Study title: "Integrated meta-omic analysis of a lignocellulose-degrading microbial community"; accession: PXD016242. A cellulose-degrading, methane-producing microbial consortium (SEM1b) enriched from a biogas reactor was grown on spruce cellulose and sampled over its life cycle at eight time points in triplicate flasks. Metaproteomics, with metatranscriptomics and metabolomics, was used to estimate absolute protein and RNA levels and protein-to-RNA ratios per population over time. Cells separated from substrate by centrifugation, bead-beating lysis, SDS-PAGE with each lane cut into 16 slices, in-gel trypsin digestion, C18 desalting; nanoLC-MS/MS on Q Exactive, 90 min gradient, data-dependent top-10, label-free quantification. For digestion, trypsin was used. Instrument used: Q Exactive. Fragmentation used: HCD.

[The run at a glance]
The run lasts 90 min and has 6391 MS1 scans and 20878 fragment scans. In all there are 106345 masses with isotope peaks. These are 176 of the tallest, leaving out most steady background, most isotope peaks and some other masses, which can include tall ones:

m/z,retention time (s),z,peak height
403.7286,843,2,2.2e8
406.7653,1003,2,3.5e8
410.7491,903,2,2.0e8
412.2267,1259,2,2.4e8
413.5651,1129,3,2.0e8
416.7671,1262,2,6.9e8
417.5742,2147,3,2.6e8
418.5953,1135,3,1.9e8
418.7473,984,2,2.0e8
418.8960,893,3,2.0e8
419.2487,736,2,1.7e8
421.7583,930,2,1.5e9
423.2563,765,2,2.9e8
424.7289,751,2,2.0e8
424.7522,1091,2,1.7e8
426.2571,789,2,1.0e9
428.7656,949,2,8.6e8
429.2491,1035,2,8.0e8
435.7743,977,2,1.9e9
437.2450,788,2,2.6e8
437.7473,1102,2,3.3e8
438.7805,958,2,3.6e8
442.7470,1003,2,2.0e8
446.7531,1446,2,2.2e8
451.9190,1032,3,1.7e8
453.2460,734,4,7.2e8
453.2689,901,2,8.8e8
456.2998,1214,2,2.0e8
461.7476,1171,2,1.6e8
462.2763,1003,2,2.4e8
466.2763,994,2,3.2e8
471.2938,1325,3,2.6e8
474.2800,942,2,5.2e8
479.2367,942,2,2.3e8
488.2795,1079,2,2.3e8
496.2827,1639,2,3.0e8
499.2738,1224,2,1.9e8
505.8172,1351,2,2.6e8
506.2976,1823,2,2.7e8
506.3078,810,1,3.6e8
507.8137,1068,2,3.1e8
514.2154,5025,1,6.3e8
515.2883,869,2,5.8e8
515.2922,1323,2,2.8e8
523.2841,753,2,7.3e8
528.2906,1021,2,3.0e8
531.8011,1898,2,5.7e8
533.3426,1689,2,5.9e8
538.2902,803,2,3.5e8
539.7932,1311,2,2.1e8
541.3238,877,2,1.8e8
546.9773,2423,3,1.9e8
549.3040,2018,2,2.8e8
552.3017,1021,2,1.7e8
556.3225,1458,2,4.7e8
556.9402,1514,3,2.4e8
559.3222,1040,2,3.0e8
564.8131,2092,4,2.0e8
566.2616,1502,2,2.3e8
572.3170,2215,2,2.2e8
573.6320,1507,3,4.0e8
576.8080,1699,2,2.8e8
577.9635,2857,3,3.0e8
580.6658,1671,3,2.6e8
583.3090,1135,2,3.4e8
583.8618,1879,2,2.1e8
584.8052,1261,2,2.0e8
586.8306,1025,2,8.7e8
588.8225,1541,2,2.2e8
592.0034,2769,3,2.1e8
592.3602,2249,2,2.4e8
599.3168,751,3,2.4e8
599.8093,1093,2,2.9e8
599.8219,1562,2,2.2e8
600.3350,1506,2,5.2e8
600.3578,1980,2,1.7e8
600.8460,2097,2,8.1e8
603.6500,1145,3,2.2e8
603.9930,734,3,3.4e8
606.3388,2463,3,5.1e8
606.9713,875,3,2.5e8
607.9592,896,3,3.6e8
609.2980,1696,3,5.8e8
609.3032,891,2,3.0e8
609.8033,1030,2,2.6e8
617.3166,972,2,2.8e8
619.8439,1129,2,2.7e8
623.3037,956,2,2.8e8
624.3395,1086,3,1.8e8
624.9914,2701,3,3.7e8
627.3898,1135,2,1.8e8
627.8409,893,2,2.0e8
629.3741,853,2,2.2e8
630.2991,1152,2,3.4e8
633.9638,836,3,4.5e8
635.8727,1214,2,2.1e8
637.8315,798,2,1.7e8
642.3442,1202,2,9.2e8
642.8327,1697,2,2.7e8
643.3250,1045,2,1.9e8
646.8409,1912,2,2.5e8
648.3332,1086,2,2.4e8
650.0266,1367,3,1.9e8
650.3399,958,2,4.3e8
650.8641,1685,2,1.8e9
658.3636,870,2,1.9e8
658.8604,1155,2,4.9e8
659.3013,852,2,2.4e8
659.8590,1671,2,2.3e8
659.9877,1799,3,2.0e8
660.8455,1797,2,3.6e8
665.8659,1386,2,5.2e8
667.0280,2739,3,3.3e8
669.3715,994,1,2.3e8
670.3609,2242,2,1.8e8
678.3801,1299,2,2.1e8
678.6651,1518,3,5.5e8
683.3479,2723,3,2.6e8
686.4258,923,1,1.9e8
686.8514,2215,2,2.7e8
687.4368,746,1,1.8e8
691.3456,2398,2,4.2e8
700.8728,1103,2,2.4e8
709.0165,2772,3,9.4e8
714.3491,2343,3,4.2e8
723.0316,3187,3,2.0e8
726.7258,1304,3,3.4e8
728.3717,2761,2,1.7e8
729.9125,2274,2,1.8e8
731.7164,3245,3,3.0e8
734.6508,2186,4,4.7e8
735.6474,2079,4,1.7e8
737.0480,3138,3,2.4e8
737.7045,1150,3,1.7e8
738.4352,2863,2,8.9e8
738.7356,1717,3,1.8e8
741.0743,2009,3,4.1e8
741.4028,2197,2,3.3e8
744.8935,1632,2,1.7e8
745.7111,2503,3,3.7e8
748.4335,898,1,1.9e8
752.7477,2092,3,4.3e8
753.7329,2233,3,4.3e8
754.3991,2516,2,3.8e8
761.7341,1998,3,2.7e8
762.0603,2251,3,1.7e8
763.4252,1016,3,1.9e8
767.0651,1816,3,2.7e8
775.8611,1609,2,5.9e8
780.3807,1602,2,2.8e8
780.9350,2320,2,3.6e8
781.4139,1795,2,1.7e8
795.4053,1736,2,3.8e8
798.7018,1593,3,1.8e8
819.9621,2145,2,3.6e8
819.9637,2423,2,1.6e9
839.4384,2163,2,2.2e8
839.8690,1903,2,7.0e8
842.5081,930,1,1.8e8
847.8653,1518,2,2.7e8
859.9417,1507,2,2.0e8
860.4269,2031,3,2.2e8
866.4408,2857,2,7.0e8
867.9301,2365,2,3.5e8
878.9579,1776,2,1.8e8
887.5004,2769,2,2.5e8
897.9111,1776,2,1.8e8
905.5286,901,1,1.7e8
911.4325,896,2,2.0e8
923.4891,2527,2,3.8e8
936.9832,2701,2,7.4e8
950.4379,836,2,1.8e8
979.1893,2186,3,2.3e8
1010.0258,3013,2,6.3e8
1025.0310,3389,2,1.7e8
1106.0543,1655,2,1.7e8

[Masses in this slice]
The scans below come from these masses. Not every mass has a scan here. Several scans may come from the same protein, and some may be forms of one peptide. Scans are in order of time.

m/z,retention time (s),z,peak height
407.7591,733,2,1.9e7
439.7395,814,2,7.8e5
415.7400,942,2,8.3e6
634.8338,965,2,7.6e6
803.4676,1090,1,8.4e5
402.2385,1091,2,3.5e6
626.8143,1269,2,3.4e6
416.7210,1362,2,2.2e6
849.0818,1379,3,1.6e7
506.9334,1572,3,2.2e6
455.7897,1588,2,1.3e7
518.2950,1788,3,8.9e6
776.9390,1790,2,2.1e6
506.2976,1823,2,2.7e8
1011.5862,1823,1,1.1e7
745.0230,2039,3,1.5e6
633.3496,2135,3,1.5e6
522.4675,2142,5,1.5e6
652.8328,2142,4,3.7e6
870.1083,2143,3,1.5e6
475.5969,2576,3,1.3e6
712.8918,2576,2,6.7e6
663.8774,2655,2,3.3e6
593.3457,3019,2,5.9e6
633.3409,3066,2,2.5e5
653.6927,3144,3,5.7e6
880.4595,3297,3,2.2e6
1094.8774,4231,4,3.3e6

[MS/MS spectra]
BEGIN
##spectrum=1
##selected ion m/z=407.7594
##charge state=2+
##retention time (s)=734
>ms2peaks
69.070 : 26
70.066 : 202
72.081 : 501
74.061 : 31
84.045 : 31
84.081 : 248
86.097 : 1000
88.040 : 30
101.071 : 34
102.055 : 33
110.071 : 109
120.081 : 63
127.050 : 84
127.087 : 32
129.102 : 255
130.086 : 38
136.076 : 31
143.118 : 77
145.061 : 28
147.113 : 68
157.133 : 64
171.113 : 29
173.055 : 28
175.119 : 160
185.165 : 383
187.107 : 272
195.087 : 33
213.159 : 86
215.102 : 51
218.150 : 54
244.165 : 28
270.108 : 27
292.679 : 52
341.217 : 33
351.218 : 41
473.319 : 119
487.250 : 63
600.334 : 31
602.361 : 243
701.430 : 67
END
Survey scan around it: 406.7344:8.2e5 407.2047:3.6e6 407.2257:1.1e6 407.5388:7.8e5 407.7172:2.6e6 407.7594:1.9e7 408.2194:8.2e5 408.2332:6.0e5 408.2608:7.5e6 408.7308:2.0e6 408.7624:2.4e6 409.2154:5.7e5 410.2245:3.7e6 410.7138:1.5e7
Ranking:
1. IVEGIKR (strong)
Protein: 2-aminoadipate transaminase (SAMN05660923_02478, A0A1H3CEZ7, Tepidimicrobium xylanilyticum)
Labelled peaks: 86.097 = imm. L/I, 72.081 = imm. V, 185.165 = a2, 84.081 = imm. K-NH3, 602.361 = y5, 175.119 = y1, 473.319 = y4, 213.159 = b2, 143.118 = internal GI-CO, 701.430 = y6, 292.679 = y5-H2O(2+), 351.218 = y6(2+), 102.055 = imm. E, 84.045 = imm. E-H2O, 171.113 = internal GI

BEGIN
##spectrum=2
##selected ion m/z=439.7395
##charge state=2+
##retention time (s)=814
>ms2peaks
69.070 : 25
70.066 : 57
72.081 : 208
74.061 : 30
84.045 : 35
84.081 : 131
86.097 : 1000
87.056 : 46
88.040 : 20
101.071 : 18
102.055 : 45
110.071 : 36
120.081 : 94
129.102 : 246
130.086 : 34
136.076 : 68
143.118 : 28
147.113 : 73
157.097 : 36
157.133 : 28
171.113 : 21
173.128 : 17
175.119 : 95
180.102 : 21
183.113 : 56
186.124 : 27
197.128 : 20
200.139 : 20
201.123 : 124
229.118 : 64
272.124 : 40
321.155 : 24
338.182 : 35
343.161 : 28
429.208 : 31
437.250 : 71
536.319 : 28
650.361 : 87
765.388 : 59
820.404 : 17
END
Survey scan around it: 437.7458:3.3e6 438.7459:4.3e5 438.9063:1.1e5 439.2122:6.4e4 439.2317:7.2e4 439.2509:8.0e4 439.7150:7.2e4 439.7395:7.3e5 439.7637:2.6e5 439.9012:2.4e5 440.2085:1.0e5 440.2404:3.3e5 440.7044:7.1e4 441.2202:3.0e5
Ranking:
1. LDNVVYR (very strong)
Protein: Small ribosomal subunit protein uS4 (rpsD, A3DJK0, Acetivibrio thermocellus)
Labelled peaks: 86.097 = imm. L/I, 72.081 = imm. V, 201.123 = a2, 175.119 = y1, 650.361 = y5, 437.250 = y3, 136.076 = imm. Y, 229.118 = b2, 765.388 = y6, 87.056 = imm. N, 338.182 = y2, 536.319 = y4, 343.161 = b3, 321.155 = y2-NH3, 88.040 = imm. D

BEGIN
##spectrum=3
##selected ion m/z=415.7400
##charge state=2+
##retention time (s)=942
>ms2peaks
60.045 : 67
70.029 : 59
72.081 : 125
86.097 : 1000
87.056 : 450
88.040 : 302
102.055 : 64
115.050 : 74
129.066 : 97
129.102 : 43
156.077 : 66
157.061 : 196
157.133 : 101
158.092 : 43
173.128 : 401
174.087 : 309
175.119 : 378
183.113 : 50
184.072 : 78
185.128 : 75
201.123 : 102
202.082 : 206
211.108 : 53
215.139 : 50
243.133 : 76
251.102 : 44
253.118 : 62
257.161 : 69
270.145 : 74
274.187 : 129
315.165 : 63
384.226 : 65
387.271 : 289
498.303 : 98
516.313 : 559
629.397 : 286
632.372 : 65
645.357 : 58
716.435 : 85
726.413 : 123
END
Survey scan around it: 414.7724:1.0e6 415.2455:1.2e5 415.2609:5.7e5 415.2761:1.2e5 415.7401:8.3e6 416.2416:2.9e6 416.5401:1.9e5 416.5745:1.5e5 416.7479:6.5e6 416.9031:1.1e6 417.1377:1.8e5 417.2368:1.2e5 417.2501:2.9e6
Ranking:
1. NSLELVR (very strong)
Protein: a variant or close relative of F420-non-reducing hydrogenase subunit A (mvhA, Q50783, Methanothermobacter thermautotrophicus)
Labelled peaks: 86.097 = imm. L/I, 516.313 = y4, 87.056 = a1, 173.128 = internal SL-CO, 175.119 = y1, 174.087 = a2, 387.271 = y3, 629.397 = y5, 202.082 = b2, 274.187 = y2, 72.081 = imm. V, 201.123 = internal SL, 498.303 = y4-H2O, 716.435 = y6, 184.072 = b2-H2O, 243.133 = internal LE, 257.161 = y2-NH3, 60.045 = imm. S, 102.055 = imm. E, 315.165 = b3, 183.113 = internal SL-H2O, 215.139 = internal LE-CO, 158.092 = y1-NH3

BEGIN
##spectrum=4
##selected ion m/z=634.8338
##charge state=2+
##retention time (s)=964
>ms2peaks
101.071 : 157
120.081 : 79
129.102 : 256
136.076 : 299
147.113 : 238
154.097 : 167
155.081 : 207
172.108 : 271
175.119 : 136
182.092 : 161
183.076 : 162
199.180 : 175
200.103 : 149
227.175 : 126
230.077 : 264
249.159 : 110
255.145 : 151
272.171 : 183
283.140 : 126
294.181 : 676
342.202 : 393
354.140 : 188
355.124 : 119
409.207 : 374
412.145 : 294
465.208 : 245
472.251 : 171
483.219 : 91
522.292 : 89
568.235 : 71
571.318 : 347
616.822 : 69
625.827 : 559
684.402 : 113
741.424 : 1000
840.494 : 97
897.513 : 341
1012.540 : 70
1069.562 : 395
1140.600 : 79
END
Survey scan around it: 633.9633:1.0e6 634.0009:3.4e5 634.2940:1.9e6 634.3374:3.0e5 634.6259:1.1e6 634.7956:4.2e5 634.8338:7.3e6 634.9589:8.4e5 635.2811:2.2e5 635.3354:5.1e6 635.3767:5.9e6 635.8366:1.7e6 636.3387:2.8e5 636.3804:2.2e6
Ranking:
1. QAGDGVGIVEAPR (very strong)
Protein: F420-non-reducing hydrogenase subunit A (mvhA, Q50783, Methanothermobacter thermautotrophicus)
Labelled peaks: 741.424 = y7, 625.827 = parent-H2O(2+), 1069.562 = y11, 342.202 = internal IVE, 571.318 = y5, 897.513 = y9, 412.145 = b5-NH3, 172.108 = a2, 230.077 = internal GDG, 354.140 = b4-H2O, 272.171 = y2, 472.251 = y4, 183.076 = b2-NH3, 182.092 = b2-H2O, 101.071 = a1, 255.145 = y2-NH3, 200.103 = b2, 175.119 = y1, 355.124 = b4-NH3, 684.402 = y6, 840.494 = y8, 1140.600 = y12, 568.235 = b7-NH3, 1012.540 = y10

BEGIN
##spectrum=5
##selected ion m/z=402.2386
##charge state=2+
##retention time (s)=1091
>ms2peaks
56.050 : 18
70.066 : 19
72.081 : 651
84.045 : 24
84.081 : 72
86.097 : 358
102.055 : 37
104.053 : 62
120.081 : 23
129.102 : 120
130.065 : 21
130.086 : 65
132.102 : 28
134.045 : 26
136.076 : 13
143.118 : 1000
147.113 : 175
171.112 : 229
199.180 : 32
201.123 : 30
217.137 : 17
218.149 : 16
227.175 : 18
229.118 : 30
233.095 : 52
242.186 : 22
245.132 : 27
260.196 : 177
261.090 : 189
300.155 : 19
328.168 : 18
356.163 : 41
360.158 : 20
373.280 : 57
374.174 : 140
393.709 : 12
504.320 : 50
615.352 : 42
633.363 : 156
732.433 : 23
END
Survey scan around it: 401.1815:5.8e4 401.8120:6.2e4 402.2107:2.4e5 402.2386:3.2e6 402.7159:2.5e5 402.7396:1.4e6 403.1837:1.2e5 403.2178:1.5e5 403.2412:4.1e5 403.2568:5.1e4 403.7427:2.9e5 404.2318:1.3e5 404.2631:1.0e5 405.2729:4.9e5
Ranking:
1. AVEMLLK (very strong)
Protein: Glycine reductase (SAMN05660923_01936, A0A1H3A0K6, Tepidimicrobium xylanilyticum)
Labelled peaks: 143.118 = a2, 72.081 = imm. V, 86.097 = imm. L/I, 171.112 = b2, 261.090 = internal EM, 260.196 = y2, 147.113 = y1, 633.363 = y5, 374.174 = internal EML, 129.102 = y1-H2O, 84.081 = imm. K-NH3, 130.086 = y1-NH3, 104.053 = imm. M, 373.280 = y3, 233.095 = internal EM-CO, 504.320 = y4, 615.352 = y5-H2O, 356.163 = internal EML-H2O, 102.055 = imm. E, 199.180 = internal LL-CO, 201.123 = internal VE-CO, 229.118 = internal VE, 245.132 = internal ML, 84.045 = imm. E-H2O, 732.433 = y6, 242.186 = y2-H2O, 360.158 = internal VEM, 300.155 = b3, 227.175 = internal LL, 217.137 = internal ML-CO

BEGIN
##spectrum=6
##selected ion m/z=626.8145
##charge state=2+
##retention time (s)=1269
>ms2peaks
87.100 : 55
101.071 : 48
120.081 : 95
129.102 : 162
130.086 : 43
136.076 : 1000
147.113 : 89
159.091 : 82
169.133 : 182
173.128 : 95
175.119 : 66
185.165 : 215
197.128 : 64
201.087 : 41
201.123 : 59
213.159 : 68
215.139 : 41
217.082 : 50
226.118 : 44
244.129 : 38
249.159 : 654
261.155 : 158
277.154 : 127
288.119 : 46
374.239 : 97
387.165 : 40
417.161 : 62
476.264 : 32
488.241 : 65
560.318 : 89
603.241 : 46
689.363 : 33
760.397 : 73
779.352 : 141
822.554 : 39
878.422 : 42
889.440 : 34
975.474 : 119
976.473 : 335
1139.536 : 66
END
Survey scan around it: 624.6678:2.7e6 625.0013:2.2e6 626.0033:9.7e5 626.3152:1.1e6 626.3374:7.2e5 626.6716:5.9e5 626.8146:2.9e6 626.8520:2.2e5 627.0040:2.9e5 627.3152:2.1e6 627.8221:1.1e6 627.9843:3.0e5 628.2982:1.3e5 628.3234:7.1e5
Ranking:
1. IYSEAEWLNK (very strong)
Protein: GTPase Der (der, A0A1H2YV86, Tepidimicrobium xylanilyticum)
Labelled peaks: 136.076 = imm. Y, 249.159 = a2, 976.473 = y8, 129.102 = y1-H2O, 261.155 = y2, 277.154 = b2, 374.239 = y3, 560.318 = y4, 147.113 = y1, 159.091 = imm. W, 760.397 = y6, 1139.536 = y9, 417.161 = internal SEAE, 217.082 = internal SE, 288.119 = internal SEA, 130.086 = y1-NH3, 201.087 = internal EA, 387.165 = internal AEW, 244.129 = y2-NH3, 889.440 = y7, 689.363 = y5

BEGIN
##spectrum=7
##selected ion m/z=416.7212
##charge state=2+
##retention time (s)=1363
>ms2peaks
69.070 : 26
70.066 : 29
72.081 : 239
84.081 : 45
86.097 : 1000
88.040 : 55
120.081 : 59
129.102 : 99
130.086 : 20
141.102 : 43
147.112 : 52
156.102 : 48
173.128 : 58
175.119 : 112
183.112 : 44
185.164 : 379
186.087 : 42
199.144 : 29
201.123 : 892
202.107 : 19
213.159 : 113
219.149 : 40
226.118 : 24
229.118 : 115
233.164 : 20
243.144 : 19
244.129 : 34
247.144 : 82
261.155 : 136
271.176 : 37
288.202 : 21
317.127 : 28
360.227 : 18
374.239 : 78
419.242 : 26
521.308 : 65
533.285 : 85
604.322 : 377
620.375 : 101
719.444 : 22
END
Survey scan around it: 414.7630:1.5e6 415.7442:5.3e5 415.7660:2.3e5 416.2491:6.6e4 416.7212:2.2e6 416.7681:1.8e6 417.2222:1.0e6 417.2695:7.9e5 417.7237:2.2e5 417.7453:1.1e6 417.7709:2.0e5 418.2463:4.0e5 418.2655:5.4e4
Ranking:
1. DIANMLR (moderate)
2. DIANMIR (very weak)
Protein: GTPase Der (der, A0A1H2YV86, Tepidimicrobium xylanilyticum), if the peptide is right
Labelled peaks under the best match: 86.097 = imm. L/I, 201.123 = a2, 604.322 = y5, 229.118 = b2, 175.119 = y1, 533.285 = y4, 88.040 = a1, 186.087 = internal AN, 271.176 = y2-NH3, 317.127 = internal ANM, 419.242 = y3, 288.202 = y2
Further peaks fit a co-eluting peptide: IVVFLNK, 2+, precursor 416.77. Ions: 147.112 = y1, 213.159 = b2, 261.155 = y2, 374.239 = y3, 521.308 = y4, 620.375 = y5, 719.444 = y6

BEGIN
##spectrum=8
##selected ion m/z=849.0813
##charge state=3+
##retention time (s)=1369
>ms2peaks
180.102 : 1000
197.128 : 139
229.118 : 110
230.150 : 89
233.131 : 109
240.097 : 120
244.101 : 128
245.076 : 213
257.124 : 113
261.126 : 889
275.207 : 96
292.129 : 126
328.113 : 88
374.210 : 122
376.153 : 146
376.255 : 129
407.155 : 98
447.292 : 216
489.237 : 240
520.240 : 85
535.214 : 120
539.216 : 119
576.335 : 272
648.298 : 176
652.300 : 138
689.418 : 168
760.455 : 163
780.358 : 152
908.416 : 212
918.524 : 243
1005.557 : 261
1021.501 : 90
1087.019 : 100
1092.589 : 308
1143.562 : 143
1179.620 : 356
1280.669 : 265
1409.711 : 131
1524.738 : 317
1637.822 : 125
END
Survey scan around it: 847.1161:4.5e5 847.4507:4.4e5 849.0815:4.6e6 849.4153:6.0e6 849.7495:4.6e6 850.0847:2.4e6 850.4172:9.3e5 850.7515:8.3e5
Ranking: unknown

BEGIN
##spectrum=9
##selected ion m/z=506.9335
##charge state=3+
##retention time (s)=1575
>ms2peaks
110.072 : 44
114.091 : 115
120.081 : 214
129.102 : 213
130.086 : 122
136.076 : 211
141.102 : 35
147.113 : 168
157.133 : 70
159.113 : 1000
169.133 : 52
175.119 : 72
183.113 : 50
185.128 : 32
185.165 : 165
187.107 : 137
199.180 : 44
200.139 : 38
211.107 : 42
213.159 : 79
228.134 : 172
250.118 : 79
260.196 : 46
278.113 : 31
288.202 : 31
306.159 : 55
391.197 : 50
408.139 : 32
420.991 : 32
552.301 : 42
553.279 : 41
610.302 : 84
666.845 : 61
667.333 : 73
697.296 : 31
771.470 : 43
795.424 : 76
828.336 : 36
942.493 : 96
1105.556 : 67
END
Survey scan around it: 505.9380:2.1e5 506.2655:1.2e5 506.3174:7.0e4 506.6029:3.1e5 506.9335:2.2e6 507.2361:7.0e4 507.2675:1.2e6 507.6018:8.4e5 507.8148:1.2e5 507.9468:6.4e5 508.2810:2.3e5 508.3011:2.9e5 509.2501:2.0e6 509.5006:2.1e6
Ranking:
1. SVINYFKDEYLK (very strong)
Protein: tRNA-specific 2-thiouridylase MnmA (mnmA, A3DDC8, Acetivibrio thermocellus)
Labelled peaks: 159.113 = a2, 120.081 = imm. F, 129.102 = y1-H2O, 136.076 = imm. Y, 228.134 = internal IN, 147.113 = y1, 185.165 = internal VI-CO, 187.107 = b2, 130.086 = y1-NH3, 942.493 = y7, 610.302 = y9(2+), 213.159 = internal VI, 250.118 = internal NY-CO, 795.424 = y6, 667.333 = y5, 1105.556 = y8, 666.845 = y10(2+), 391.197 = internal INY, 260.196 = y2, 552.301 = y4, 553.279 = y8(2+), 200.139 = internal IN-CO, 408.139 = internal DEY, 278.113 = internal NY

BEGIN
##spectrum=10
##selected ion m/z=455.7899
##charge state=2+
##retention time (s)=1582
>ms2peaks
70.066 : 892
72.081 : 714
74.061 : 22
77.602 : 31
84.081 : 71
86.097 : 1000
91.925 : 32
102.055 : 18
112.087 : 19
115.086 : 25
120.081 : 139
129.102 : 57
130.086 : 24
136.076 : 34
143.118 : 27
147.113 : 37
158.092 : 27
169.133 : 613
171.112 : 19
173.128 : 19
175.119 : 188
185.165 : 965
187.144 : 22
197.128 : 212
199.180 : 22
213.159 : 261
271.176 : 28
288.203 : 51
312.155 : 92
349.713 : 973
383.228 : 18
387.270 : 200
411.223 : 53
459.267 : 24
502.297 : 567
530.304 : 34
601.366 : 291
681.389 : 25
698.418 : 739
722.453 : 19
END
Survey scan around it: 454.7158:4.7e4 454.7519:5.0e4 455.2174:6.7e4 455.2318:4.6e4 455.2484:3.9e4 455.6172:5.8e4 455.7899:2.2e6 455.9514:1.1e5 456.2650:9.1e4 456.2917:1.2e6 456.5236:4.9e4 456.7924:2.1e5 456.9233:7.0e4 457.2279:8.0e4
Ranking:
1. VIPVDVLR (very strong)
Protein: Glycine reductase (SAMN05660923_01936, A0A1H3A0K6, Tepidimicrobium xylanilyticum)
Labelled peaks: 86.097 = imm. L/I, 349.713 = y6(2+), 185.165 = a2, 70.066 = imm. P, 698.418 = y6, 72.081 = imm. V, 169.133 = internal PV-CO, 502.297 = y4, 601.366 = y5, 213.159 = b2, 197.128 = internal PV, 387.270 = y3, 175.119 = y1, 312.155 = internal PVD, 411.223 = internal PVDV, 288.203 = y2, 271.176 = y2-NH3, 158.092 = y1-NH3, 681.389 = y6-NH3, 112.087 = imm. R-NH3

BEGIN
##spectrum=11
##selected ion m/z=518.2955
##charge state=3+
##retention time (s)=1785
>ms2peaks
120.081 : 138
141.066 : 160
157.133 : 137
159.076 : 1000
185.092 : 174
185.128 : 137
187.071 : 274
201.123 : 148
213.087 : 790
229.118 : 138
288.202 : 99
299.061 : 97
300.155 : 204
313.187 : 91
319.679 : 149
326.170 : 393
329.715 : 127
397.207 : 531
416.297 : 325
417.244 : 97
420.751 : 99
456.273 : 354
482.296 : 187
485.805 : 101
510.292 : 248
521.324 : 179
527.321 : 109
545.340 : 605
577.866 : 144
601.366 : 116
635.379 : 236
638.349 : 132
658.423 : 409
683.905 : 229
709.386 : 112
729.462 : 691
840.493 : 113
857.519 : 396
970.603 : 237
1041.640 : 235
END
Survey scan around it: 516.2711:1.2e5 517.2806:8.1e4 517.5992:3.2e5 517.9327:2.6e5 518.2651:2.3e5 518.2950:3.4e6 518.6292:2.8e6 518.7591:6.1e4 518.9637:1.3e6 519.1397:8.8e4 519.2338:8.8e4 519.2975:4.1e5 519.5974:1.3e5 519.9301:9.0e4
Ranking:
1. DAPDIALQAIELRK (very strong)
Protein: F420-non-reducing hydrogenase subunit A (mvhA, Q50783, Methanothermobacter thermautotrophicus)
Labelled peaks: 159.076 = a2, 213.087 = internal PD, 729.462 = y6, 545.340 = y4, 397.207 = internal APDI, 658.423 = y5, 857.519 = y7, 326.170 = internal PDI, 456.273 = y12(3+), 416.297 = y3, 187.071 = b2, 510.292 = internal PDIAL, 970.603 = y8, 635.379 = y11(2+), 1041.640 = y9, 683.905 = y12(2+), 300.155 = internal DIA, 521.324 = y9(2+), 185.092 = internal PD-CO, 201.123 = internal DI-CO, 577.866 = y10(2+), 229.118 = internal DI, 157.133 = internal IA-CO, 185.128 = internal IA, 638.349 = internal PDIALQ, 329.715 = y5(2+), 840.493 = y7-NH3, 485.805 = y8(2+), 420.751 = y7-NH3(2+), 313.187 = internal ALQ

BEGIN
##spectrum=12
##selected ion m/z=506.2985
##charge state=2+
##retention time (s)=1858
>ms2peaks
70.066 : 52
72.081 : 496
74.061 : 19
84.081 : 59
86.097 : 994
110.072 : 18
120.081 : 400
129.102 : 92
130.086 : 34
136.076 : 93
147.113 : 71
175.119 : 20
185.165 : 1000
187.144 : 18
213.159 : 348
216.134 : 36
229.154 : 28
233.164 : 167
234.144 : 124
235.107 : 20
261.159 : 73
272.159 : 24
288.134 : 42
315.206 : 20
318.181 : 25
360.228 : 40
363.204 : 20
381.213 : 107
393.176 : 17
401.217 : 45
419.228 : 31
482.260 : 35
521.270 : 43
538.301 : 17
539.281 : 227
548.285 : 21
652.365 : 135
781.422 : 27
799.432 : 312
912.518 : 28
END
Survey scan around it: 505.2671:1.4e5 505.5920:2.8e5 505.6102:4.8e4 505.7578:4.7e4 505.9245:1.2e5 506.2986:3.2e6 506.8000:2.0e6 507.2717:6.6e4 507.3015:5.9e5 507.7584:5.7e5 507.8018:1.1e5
Ranking:
1. VIFLGTFSK (very strong)
Protein: 2-aminoadipate transaminase (SAMN05660923_02478, A0A1H3CEZ7, Tepidimicrobium xylanilyticum)
Labelled peaks: 185.165 = a2, 86.097 = imm. L/I, 72.081 = imm. V, 120.081 = imm. F, 213.159 = b2, 799.432 = y7, 539.281 = y5, 233.164 = internal IF-CO, 652.365 = y6, 234.144 = y2, 381.213 = y3, 129.102 = y1-H2O, 261.159 = internal IF, 147.113 = y1, 84.081 = imm. K-NH3, 521.270 = y5-H2O, 360.228 = b3, 216.134 = y2-H2O, 482.260 = y4, 130.086 = y1-NH3, 419.228 = internal FLGT, 912.518 = y8, 781.422 = y7-H2O, 318.181 = internal FLG, 272.159 = internal LGT, 363.204 = y3-H2O, 235.107 = internal FS, 74.061 = imm. T, 393.176 = internal GTFS

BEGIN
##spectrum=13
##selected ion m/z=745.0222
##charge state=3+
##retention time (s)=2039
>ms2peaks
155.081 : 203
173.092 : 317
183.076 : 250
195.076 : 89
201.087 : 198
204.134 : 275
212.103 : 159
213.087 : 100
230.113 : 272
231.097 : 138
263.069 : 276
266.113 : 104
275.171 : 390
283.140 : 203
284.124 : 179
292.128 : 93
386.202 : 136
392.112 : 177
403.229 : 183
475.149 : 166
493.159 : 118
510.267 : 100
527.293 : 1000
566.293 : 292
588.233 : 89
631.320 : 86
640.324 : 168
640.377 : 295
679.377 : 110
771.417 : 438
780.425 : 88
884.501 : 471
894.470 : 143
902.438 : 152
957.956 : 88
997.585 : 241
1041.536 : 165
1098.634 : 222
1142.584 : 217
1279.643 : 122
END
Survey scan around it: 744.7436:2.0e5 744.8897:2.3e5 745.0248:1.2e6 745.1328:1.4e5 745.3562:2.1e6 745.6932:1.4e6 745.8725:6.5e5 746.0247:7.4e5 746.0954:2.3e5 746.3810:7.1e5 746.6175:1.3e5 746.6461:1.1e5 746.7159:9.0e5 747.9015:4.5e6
Ranking:
1. EATQTEFFHTFNTLYQAGK (very strong)
Protein: Chromosomal replication initiator protein DnaA (dnaA, B5Y6N7, Coprothermobacter proteolyticus)
Labelled peaks: 275.171 = y3, 173.092 = a2, 566.293 = y5, 204.134 = y2, 230.113 = internal TQ, 183.076 = b2-H2O, 1142.584 = y10, 201.087 = b2, 403.229 = y4, 284.124 = b3-H2O, 640.324 = y11(2+), 1041.536 = y9, 212.103 = internal TQ-H2O, 902.438 = y15(2+), 894.470 = y8, 231.097 = internal TE, 386.202 = y4-NH3, 1279.643 = y11, 679.377 = y6, 213.087 = internal TE-H2O, 292.128 = internal YQ, 780.425 = y7, 957.956 = y16-NH3(2+), 631.320 = y11-H2O(2+)

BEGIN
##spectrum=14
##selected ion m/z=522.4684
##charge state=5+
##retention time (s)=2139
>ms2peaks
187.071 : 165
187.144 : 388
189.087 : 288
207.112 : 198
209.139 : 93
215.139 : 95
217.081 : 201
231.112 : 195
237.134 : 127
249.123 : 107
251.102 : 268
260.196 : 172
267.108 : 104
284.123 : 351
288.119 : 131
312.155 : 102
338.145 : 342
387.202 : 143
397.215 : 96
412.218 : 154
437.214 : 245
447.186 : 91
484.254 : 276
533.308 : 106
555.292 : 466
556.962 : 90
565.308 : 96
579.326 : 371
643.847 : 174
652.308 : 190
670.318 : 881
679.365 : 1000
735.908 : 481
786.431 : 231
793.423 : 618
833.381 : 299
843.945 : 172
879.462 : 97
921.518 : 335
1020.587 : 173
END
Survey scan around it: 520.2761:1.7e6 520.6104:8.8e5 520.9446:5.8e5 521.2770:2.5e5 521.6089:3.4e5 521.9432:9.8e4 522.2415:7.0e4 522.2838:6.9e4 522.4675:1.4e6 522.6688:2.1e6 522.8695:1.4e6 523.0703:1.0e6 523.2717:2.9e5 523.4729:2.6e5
Ranking:
1. EFKPADYADTIAEHVKPYSWLK (very strong)
Protein: F420-non-reducing hydrogenase subunit A (mvhA, Q50783, Methanothermobacter thermautotrophicus)
Labelled peaks: 679.365 = y11(2+), 670.318 = b6-H2O, 793.423 = y6, 735.908 = y12(2+), 555.292 = b5-H2O, 187.144 = internal TI-CO, 579.326 = y9(2+), 284.123 = internal PAD, 338.145 = internal AEH, 921.518 = y7, 833.381 = b7-H2O, 189.087 = internal DT-CO, 484.254 = b4-H2O, 251.102 = internal YS, 437.214 = internal AEHV, 786.431 = y13(2+), 217.081 = internal DT, 643.847 = y10(2+), 1020.587 = y8, 843.945 = y14(2+), 260.196 = y2, 187.071 = internal AD, 412.218 = internal KPAD, 387.202 = b3-H2O, 288.119 = internal ADT, 237.134 = internal HV, 249.123 = a2, 533.308 = y4, 267.108 = internal EH, 879.462 = y15(2+), 397.215 = y6(2+), 215.139 = internal TI, 209.139 = internal HV-CO, 447.186 = internal PADY

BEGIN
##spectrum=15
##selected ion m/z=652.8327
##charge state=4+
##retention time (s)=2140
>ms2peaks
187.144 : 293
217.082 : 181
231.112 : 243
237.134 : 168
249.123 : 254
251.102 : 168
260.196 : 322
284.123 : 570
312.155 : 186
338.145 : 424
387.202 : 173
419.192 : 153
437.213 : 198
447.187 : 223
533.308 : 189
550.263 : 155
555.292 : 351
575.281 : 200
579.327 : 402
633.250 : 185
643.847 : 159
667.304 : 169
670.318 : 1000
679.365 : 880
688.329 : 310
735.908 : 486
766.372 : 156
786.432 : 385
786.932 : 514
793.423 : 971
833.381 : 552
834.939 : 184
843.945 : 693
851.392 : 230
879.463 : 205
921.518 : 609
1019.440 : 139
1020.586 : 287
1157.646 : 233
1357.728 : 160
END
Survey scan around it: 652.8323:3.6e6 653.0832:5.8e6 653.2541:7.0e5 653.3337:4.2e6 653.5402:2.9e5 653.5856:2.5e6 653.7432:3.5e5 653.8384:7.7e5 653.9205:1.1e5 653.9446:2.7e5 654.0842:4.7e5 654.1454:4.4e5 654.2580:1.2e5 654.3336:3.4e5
The same neutral mass as scan 14, at another charge and at about the same time. Shared peaks include scan 14's y8, y9(2+), y10(2+), y11(2+), y12(2+), y13(2+), y14(2+) and y15(2+).
Ranking:
1. EFKPADYADTIAEHVKPYSWLK (very strong)
Protein: F420-non-reducing hydrogenase subunit A (mvhA, Q50783, Methanothermobacter thermautotrophicus)
Labelled peaks: 670.318 = b6-H2O, 793.423 = y6, 679.365 = y11(2+), 843.945 = y14(2+), 921.518 = y7, 284.123 = internal PAD, 833.381 = b7-H2O, 786.932 = y13(2+) M+1, 735.908 = y12(2+), 338.145 = internal AEH, 579.327 = y9(2+), 786.432 = y13(2+), 555.292 = b5-H2O, 260.196 = y2, 688.329 = b6, 1020.586 = y8, 249.123 = a2, 1157.646 = y9, 851.392 = b7, 447.187 = internal PADY, 879.463 = y15(2+), 437.213 = internal AEHV, 533.308 = y4, 633.250 = internal PADYAD, 834.939 = y14-H2O(2+), 217.082 = internal DT, 387.202 = b3-H2O, 251.102 = internal YS, 237.134 = internal HV, 1357.728 = y11, 643.847 = y10(2+), 550.263 = internal YSWL, 1019.440 = b9-H2O

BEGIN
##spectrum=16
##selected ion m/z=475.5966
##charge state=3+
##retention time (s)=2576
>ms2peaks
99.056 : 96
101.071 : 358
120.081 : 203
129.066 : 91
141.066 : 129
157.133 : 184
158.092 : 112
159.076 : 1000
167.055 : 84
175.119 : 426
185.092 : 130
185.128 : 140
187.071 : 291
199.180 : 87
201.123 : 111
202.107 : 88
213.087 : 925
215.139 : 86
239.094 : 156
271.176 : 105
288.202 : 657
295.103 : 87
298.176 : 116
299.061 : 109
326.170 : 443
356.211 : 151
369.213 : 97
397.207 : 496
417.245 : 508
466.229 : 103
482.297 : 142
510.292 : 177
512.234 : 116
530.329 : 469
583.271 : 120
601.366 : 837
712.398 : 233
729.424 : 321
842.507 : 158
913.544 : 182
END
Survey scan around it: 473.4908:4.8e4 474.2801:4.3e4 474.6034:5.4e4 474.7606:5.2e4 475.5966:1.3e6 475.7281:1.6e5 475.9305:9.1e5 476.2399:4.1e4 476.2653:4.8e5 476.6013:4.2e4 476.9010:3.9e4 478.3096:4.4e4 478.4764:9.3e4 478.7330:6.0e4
Relative to scan 11, this peptide measures about 128.10 Da lighter. Recurring here: that scan's b2. Shifted by that mass: scan 11's y3 to 288.202 (y2 here), y4 to 417.245 (y3 here), y5 to 530.329 (y4 here), y6 to 601.366 (y5 here), y7 to 729.424 (y6 here).
Ranking:
1. DAPDIALQAIELR (very strong)
Protein: F420-non-reducing hydrogenase subunit A (mvhA, Q50783, Methanothermobacter thermautotrophicus)
Labelled peaks: 159.076 = a2, 213.087 = internal PD, 601.366 = y5, 288.202 = y2, 417.245 = y3, 397.207 = internal APDI, 530.329 = y4, 326.170 = internal PDI, 175.119 = y1, 101.071 = imm. Q, 729.424 = y6, 187.071 = b2, 712.398 = y6-NH3, 157.133 = internal IA-CO, 913.544 = y8, 510.292 = internal PDIAL, 842.507 = y7, 356.211 = y6-H2O(2+), 185.128 = internal IA, 185.092 = internal PD-CO, 583.271 = b6, 512.234 = b5, 158.092 = y1-NH3, 271.176 = y2-NH3

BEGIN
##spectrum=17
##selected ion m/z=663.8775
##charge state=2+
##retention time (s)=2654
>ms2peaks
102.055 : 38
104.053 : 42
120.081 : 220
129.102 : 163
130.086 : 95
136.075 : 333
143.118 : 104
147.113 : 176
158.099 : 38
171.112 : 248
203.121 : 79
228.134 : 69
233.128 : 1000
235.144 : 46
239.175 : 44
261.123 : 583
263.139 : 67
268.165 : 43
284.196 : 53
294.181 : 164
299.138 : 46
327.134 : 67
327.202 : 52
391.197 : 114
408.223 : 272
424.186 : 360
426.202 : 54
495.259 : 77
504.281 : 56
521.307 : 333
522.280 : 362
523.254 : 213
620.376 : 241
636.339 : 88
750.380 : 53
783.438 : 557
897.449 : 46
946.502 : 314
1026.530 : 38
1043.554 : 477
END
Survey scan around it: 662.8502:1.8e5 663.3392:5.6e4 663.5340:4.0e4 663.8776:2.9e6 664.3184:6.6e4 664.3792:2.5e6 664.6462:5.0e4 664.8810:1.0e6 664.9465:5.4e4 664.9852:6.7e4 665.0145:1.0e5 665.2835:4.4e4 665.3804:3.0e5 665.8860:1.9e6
Ranking:
1. LGIPYYVLNFK (very strong)
Protein: tRNA-specific 2-thiouridylase MnmA (mnmA, A3DDC8, Acetivibrio thermocellus)
Labelled peaks: 233.128 = internal PY-CO, 261.123 = internal PY, 783.438 = y6, 1043.554 = y8, 522.280 = y8(2+), 424.186 = internal PYY, 136.075 = imm. Y, 521.307 = y4, 946.502 = y7, 408.223 = y3, 171.112 = b2, 620.376 = y5, 120.081 = imm. F, 523.254 = internal PYYV, 147.113 = y1, 294.181 = y2, 129.102 = y1-H2O, 391.197 = y3-NH3, 143.118 = a2, 130.086 = y1-NH3, 636.339 = internal PYYVL, 228.134 = internal LN, 263.139 = internal YV, 327.134 = internal YY, 504.281 = y4-NH3, 426.202 = internal YYV, 750.380 = internal PYYVLN, 284.196 = b3, 327.202 = internal VLN, 299.138 = internal YY-CO, 235.144 = internal YV-CO, 268.165 = internal GIP, 1026.530 = y8-NH3

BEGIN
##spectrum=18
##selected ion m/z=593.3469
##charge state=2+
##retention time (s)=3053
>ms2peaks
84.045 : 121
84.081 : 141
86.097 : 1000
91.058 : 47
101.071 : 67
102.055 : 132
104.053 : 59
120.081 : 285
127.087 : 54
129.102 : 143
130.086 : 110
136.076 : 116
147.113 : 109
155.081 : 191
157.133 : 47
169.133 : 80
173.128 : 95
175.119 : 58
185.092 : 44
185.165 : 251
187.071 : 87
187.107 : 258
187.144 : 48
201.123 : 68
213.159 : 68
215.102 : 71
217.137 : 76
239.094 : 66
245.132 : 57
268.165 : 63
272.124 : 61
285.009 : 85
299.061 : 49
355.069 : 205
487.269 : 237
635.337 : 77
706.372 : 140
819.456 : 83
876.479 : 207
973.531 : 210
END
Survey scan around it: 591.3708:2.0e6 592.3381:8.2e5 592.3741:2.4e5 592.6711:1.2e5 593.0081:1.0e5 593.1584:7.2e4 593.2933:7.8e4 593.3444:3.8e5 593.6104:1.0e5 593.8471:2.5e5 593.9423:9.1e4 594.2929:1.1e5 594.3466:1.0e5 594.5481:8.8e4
Ranking: not identified

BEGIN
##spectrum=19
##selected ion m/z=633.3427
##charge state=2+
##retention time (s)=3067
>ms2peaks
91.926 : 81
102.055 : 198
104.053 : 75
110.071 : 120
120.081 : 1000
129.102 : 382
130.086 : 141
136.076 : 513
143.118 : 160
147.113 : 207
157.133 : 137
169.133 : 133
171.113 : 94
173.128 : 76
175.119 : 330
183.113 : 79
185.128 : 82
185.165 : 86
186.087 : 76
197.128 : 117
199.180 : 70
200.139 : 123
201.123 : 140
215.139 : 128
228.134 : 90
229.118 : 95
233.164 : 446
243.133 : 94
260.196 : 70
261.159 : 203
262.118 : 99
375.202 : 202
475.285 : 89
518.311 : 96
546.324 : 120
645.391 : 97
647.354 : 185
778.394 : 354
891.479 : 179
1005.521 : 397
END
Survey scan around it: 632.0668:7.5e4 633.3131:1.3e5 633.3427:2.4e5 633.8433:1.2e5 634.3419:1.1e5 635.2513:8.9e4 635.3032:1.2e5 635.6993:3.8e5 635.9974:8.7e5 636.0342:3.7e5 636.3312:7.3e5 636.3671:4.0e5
Ranking:
1. IFNLMEMVIR (very strong)
Protein: F420-non-reducing hydrogenase subunit A (mvhA, Q50783, Methanothermobacter thermautotrophicus)
Labelled peaks: 120.081 = imm. F, 233.164 = a2, 1005.521 = y8, 778.394 = y6, 175.119 = y1, 261.159 = b2, 375.202 = b3, 102.055 = imm. E, 647.354 = y5, 891.479 = y7, 200.139 = internal NL-CO, 262.118 = internal FN, 518.311 = y4, 228.134 = internal NL, 104.053 = imm. M

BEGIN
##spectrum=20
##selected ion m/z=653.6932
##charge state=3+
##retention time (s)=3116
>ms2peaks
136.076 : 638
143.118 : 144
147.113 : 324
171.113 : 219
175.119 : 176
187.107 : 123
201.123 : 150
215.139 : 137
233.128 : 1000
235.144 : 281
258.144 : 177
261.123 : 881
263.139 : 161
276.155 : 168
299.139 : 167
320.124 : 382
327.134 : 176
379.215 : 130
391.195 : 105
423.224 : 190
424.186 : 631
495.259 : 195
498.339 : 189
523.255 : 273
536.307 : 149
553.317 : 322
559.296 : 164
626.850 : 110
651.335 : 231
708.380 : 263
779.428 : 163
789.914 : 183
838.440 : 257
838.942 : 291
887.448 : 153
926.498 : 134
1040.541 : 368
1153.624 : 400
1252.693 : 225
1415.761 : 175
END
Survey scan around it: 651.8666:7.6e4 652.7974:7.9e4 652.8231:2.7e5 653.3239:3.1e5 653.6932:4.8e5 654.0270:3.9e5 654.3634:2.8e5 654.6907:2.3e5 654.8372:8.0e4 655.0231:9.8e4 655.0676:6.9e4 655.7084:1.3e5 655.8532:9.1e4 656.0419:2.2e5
Compared with scan 17, this peptide measures about 632.32 Da heavier. The peaks in common include that scan's b2 and y1. Moved by the same mass: that scan's y2 to 926.498 (y7 here), y3 to 1040.541 (y8 here), y4 to 1153.624 (y9 here), y5 to 1252.693 (y10 here), y6 to 1415.761 (y11 here).
Ranking:
1. LGIPYYVLNFKDIFEK (very strong)
Protein: tRNA-specific 2-thiouridylase MnmA (mnmA, A3DDC8, Acetivibrio thermocellus)
Labelled peaks: 233.128 = internal PY-CO, 261.123 = internal PY, 136.076 = imm. Y, 424.186 = internal PYY, 1153.624 = y9, 1040.541 = y8, 147.113 = y1, 838.942 = y13(2+) M+1, 235.144 = internal YV-CO, 523.255 = internal PYYV, 708.380 = y11(2+), 838.440 = y13(2+), 651.335 = y5, 1252.693 = y10, 171.113 = b2, 423.224 = y3, 789.914 = y12(2+), 258.144 = y2-H2O, 327.134 = internal YY, 1415.761 = y11, 276.155 = y2, 299.139 = internal YY-CO, 559.296 = y13(3+), 779.428 = y6, 263.139 = internal YV, 536.307 = y4, 143.118 = a2, 926.498 = y7, 626.850 = y10(2+), 391.195 = internal FKD

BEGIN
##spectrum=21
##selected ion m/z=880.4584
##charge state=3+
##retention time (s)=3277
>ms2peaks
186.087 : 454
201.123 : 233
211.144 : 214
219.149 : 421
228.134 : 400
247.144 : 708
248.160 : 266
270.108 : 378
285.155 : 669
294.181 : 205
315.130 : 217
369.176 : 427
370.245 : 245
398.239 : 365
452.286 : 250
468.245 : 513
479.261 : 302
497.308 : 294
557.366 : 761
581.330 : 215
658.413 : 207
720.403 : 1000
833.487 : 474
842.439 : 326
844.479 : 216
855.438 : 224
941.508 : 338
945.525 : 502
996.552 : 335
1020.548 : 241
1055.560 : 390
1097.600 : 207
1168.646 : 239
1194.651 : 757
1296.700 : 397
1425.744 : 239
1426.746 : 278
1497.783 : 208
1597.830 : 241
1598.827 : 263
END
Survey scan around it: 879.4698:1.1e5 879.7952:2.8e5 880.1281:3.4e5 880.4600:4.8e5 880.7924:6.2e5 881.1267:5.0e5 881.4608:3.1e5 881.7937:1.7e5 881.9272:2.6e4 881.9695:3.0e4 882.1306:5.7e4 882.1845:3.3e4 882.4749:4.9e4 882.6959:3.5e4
Ranking:
1. IFINPGDVIIC[+57.0215]ESPSYLGAINAFK isolated at M+1 (strong)
Protein: 2-aminoadipate transaminase (SAMN05660923_02478, A0A1H3CEZ7, Tepidimicrobium xylanilyticum)
Labelled peaks: 720.403 = y7, 833.487 = y8, 996.552 = y9, 479.261 = y4, 294.181 = y2

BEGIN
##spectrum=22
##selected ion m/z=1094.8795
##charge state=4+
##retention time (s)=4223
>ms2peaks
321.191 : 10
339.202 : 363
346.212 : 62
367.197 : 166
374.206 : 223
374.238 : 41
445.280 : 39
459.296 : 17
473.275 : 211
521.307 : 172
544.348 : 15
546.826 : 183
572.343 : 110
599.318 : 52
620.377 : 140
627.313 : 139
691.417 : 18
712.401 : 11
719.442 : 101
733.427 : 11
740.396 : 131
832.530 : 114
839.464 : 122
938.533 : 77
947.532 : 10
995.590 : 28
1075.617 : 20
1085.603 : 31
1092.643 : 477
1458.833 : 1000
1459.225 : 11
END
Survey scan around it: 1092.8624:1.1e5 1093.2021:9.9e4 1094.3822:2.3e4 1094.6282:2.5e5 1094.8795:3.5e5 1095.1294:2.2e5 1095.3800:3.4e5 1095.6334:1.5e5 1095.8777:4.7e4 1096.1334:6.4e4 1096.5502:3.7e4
Ranking: unassigned

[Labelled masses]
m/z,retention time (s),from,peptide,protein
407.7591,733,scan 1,IVEGIKR,2-aminoadipate transaminase (A0A1H3CEZ7)
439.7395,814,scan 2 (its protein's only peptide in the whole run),LDNVVYR,rpsD (rests on one peptide)
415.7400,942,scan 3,NSLELVR,a variant or close relative of mvhA
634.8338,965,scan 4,QAGDGVGIVEAPR,mvhA
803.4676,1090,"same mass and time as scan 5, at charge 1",AVEMLLK,Glycine reductase (A0A1H3A0K6)
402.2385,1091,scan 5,AVEMLLK,Glycine reductase (A0A1H3A0K6)
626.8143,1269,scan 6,IYSEAEWLNK,der
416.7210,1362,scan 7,DIANMLR (uncertain),"der, if the peptide is right"
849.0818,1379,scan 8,unassigned,-
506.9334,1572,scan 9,SVINYFKDEYLK,mnmA
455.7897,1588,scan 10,VIPVDVLR,Glycine reductase (A0A1H3A0K6)
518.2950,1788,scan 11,DAPDIALQAIELRK,mvhA
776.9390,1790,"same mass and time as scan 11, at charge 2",DAPDIALQAIELRK,mvhA
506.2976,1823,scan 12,VIFLGTFSK,2-aminoadipate transaminase (A0A1H3CEZ7)
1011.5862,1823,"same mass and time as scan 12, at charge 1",VIFLGTFSK,2-aminoadipate transaminase (A0A1H3CEZ7)
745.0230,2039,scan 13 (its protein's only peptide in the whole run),EATQTEFFHTFNTLYQAGK,dnaA (rests on one peptide)
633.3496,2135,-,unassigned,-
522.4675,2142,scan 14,EFKPADYADTIAEHVKPYSWLK,mvhA
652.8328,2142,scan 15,EFKPADYADTIAEHVKPYSWLK,mvhA
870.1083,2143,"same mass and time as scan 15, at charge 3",EFKPADYADTIAEHVKPYSWLK,mvhA
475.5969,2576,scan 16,DAPDIALQAIELR,mvhA
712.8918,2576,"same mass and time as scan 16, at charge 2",DAPDIALQAIELR,mvhA
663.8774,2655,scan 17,LGIPYYVLNFK,mnmA
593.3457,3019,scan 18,unassigned,-
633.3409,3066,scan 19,IFNLMEMVIR,mvhA
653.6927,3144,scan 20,LGIPYYVLNFKDIFEK,mnmA
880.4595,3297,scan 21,IFINPGDVIIC[+57.0215]ESPSYLGAINAFK isolated at M+1,2-aminoadipate transaminase (A0A1H3CEZ7)
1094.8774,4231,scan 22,unassigned,-

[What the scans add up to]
- Scans 1, 12 and 21: 3 peptides of 2-aminoadipate transaminase (SAMN05660923_02478, A0A1H3CEZ7, Tepidimicrobium xylanilyticum). These scans cover residues 110-133, 228-236 and 378-384 of its 394 residues.
- Scans 3, 4, 11, 14, 15, 16 and 19: 6 peptides of F420-non-reducing hydrogenase subunit A (mvhA, Q50783, Methanothermobacter thermautotrophicus) or of its close relatives.
- Scans 5 and 10: 2 peptides of Glycine reductase (SAMN05660923_01936, A0A1H3A0K6, Tepidimicrobium xylanilyticum). These scans cover residues 191-197 and 290-297 of its 349 residues.
- Scans 9, 17 and 20: 3 peptides of tRNA-specific 2-thiouridylase MnmA (mnmA, A3DDC8, Acetivibrio thermocellus). These scans cover residues 68-95 of its 359 residues.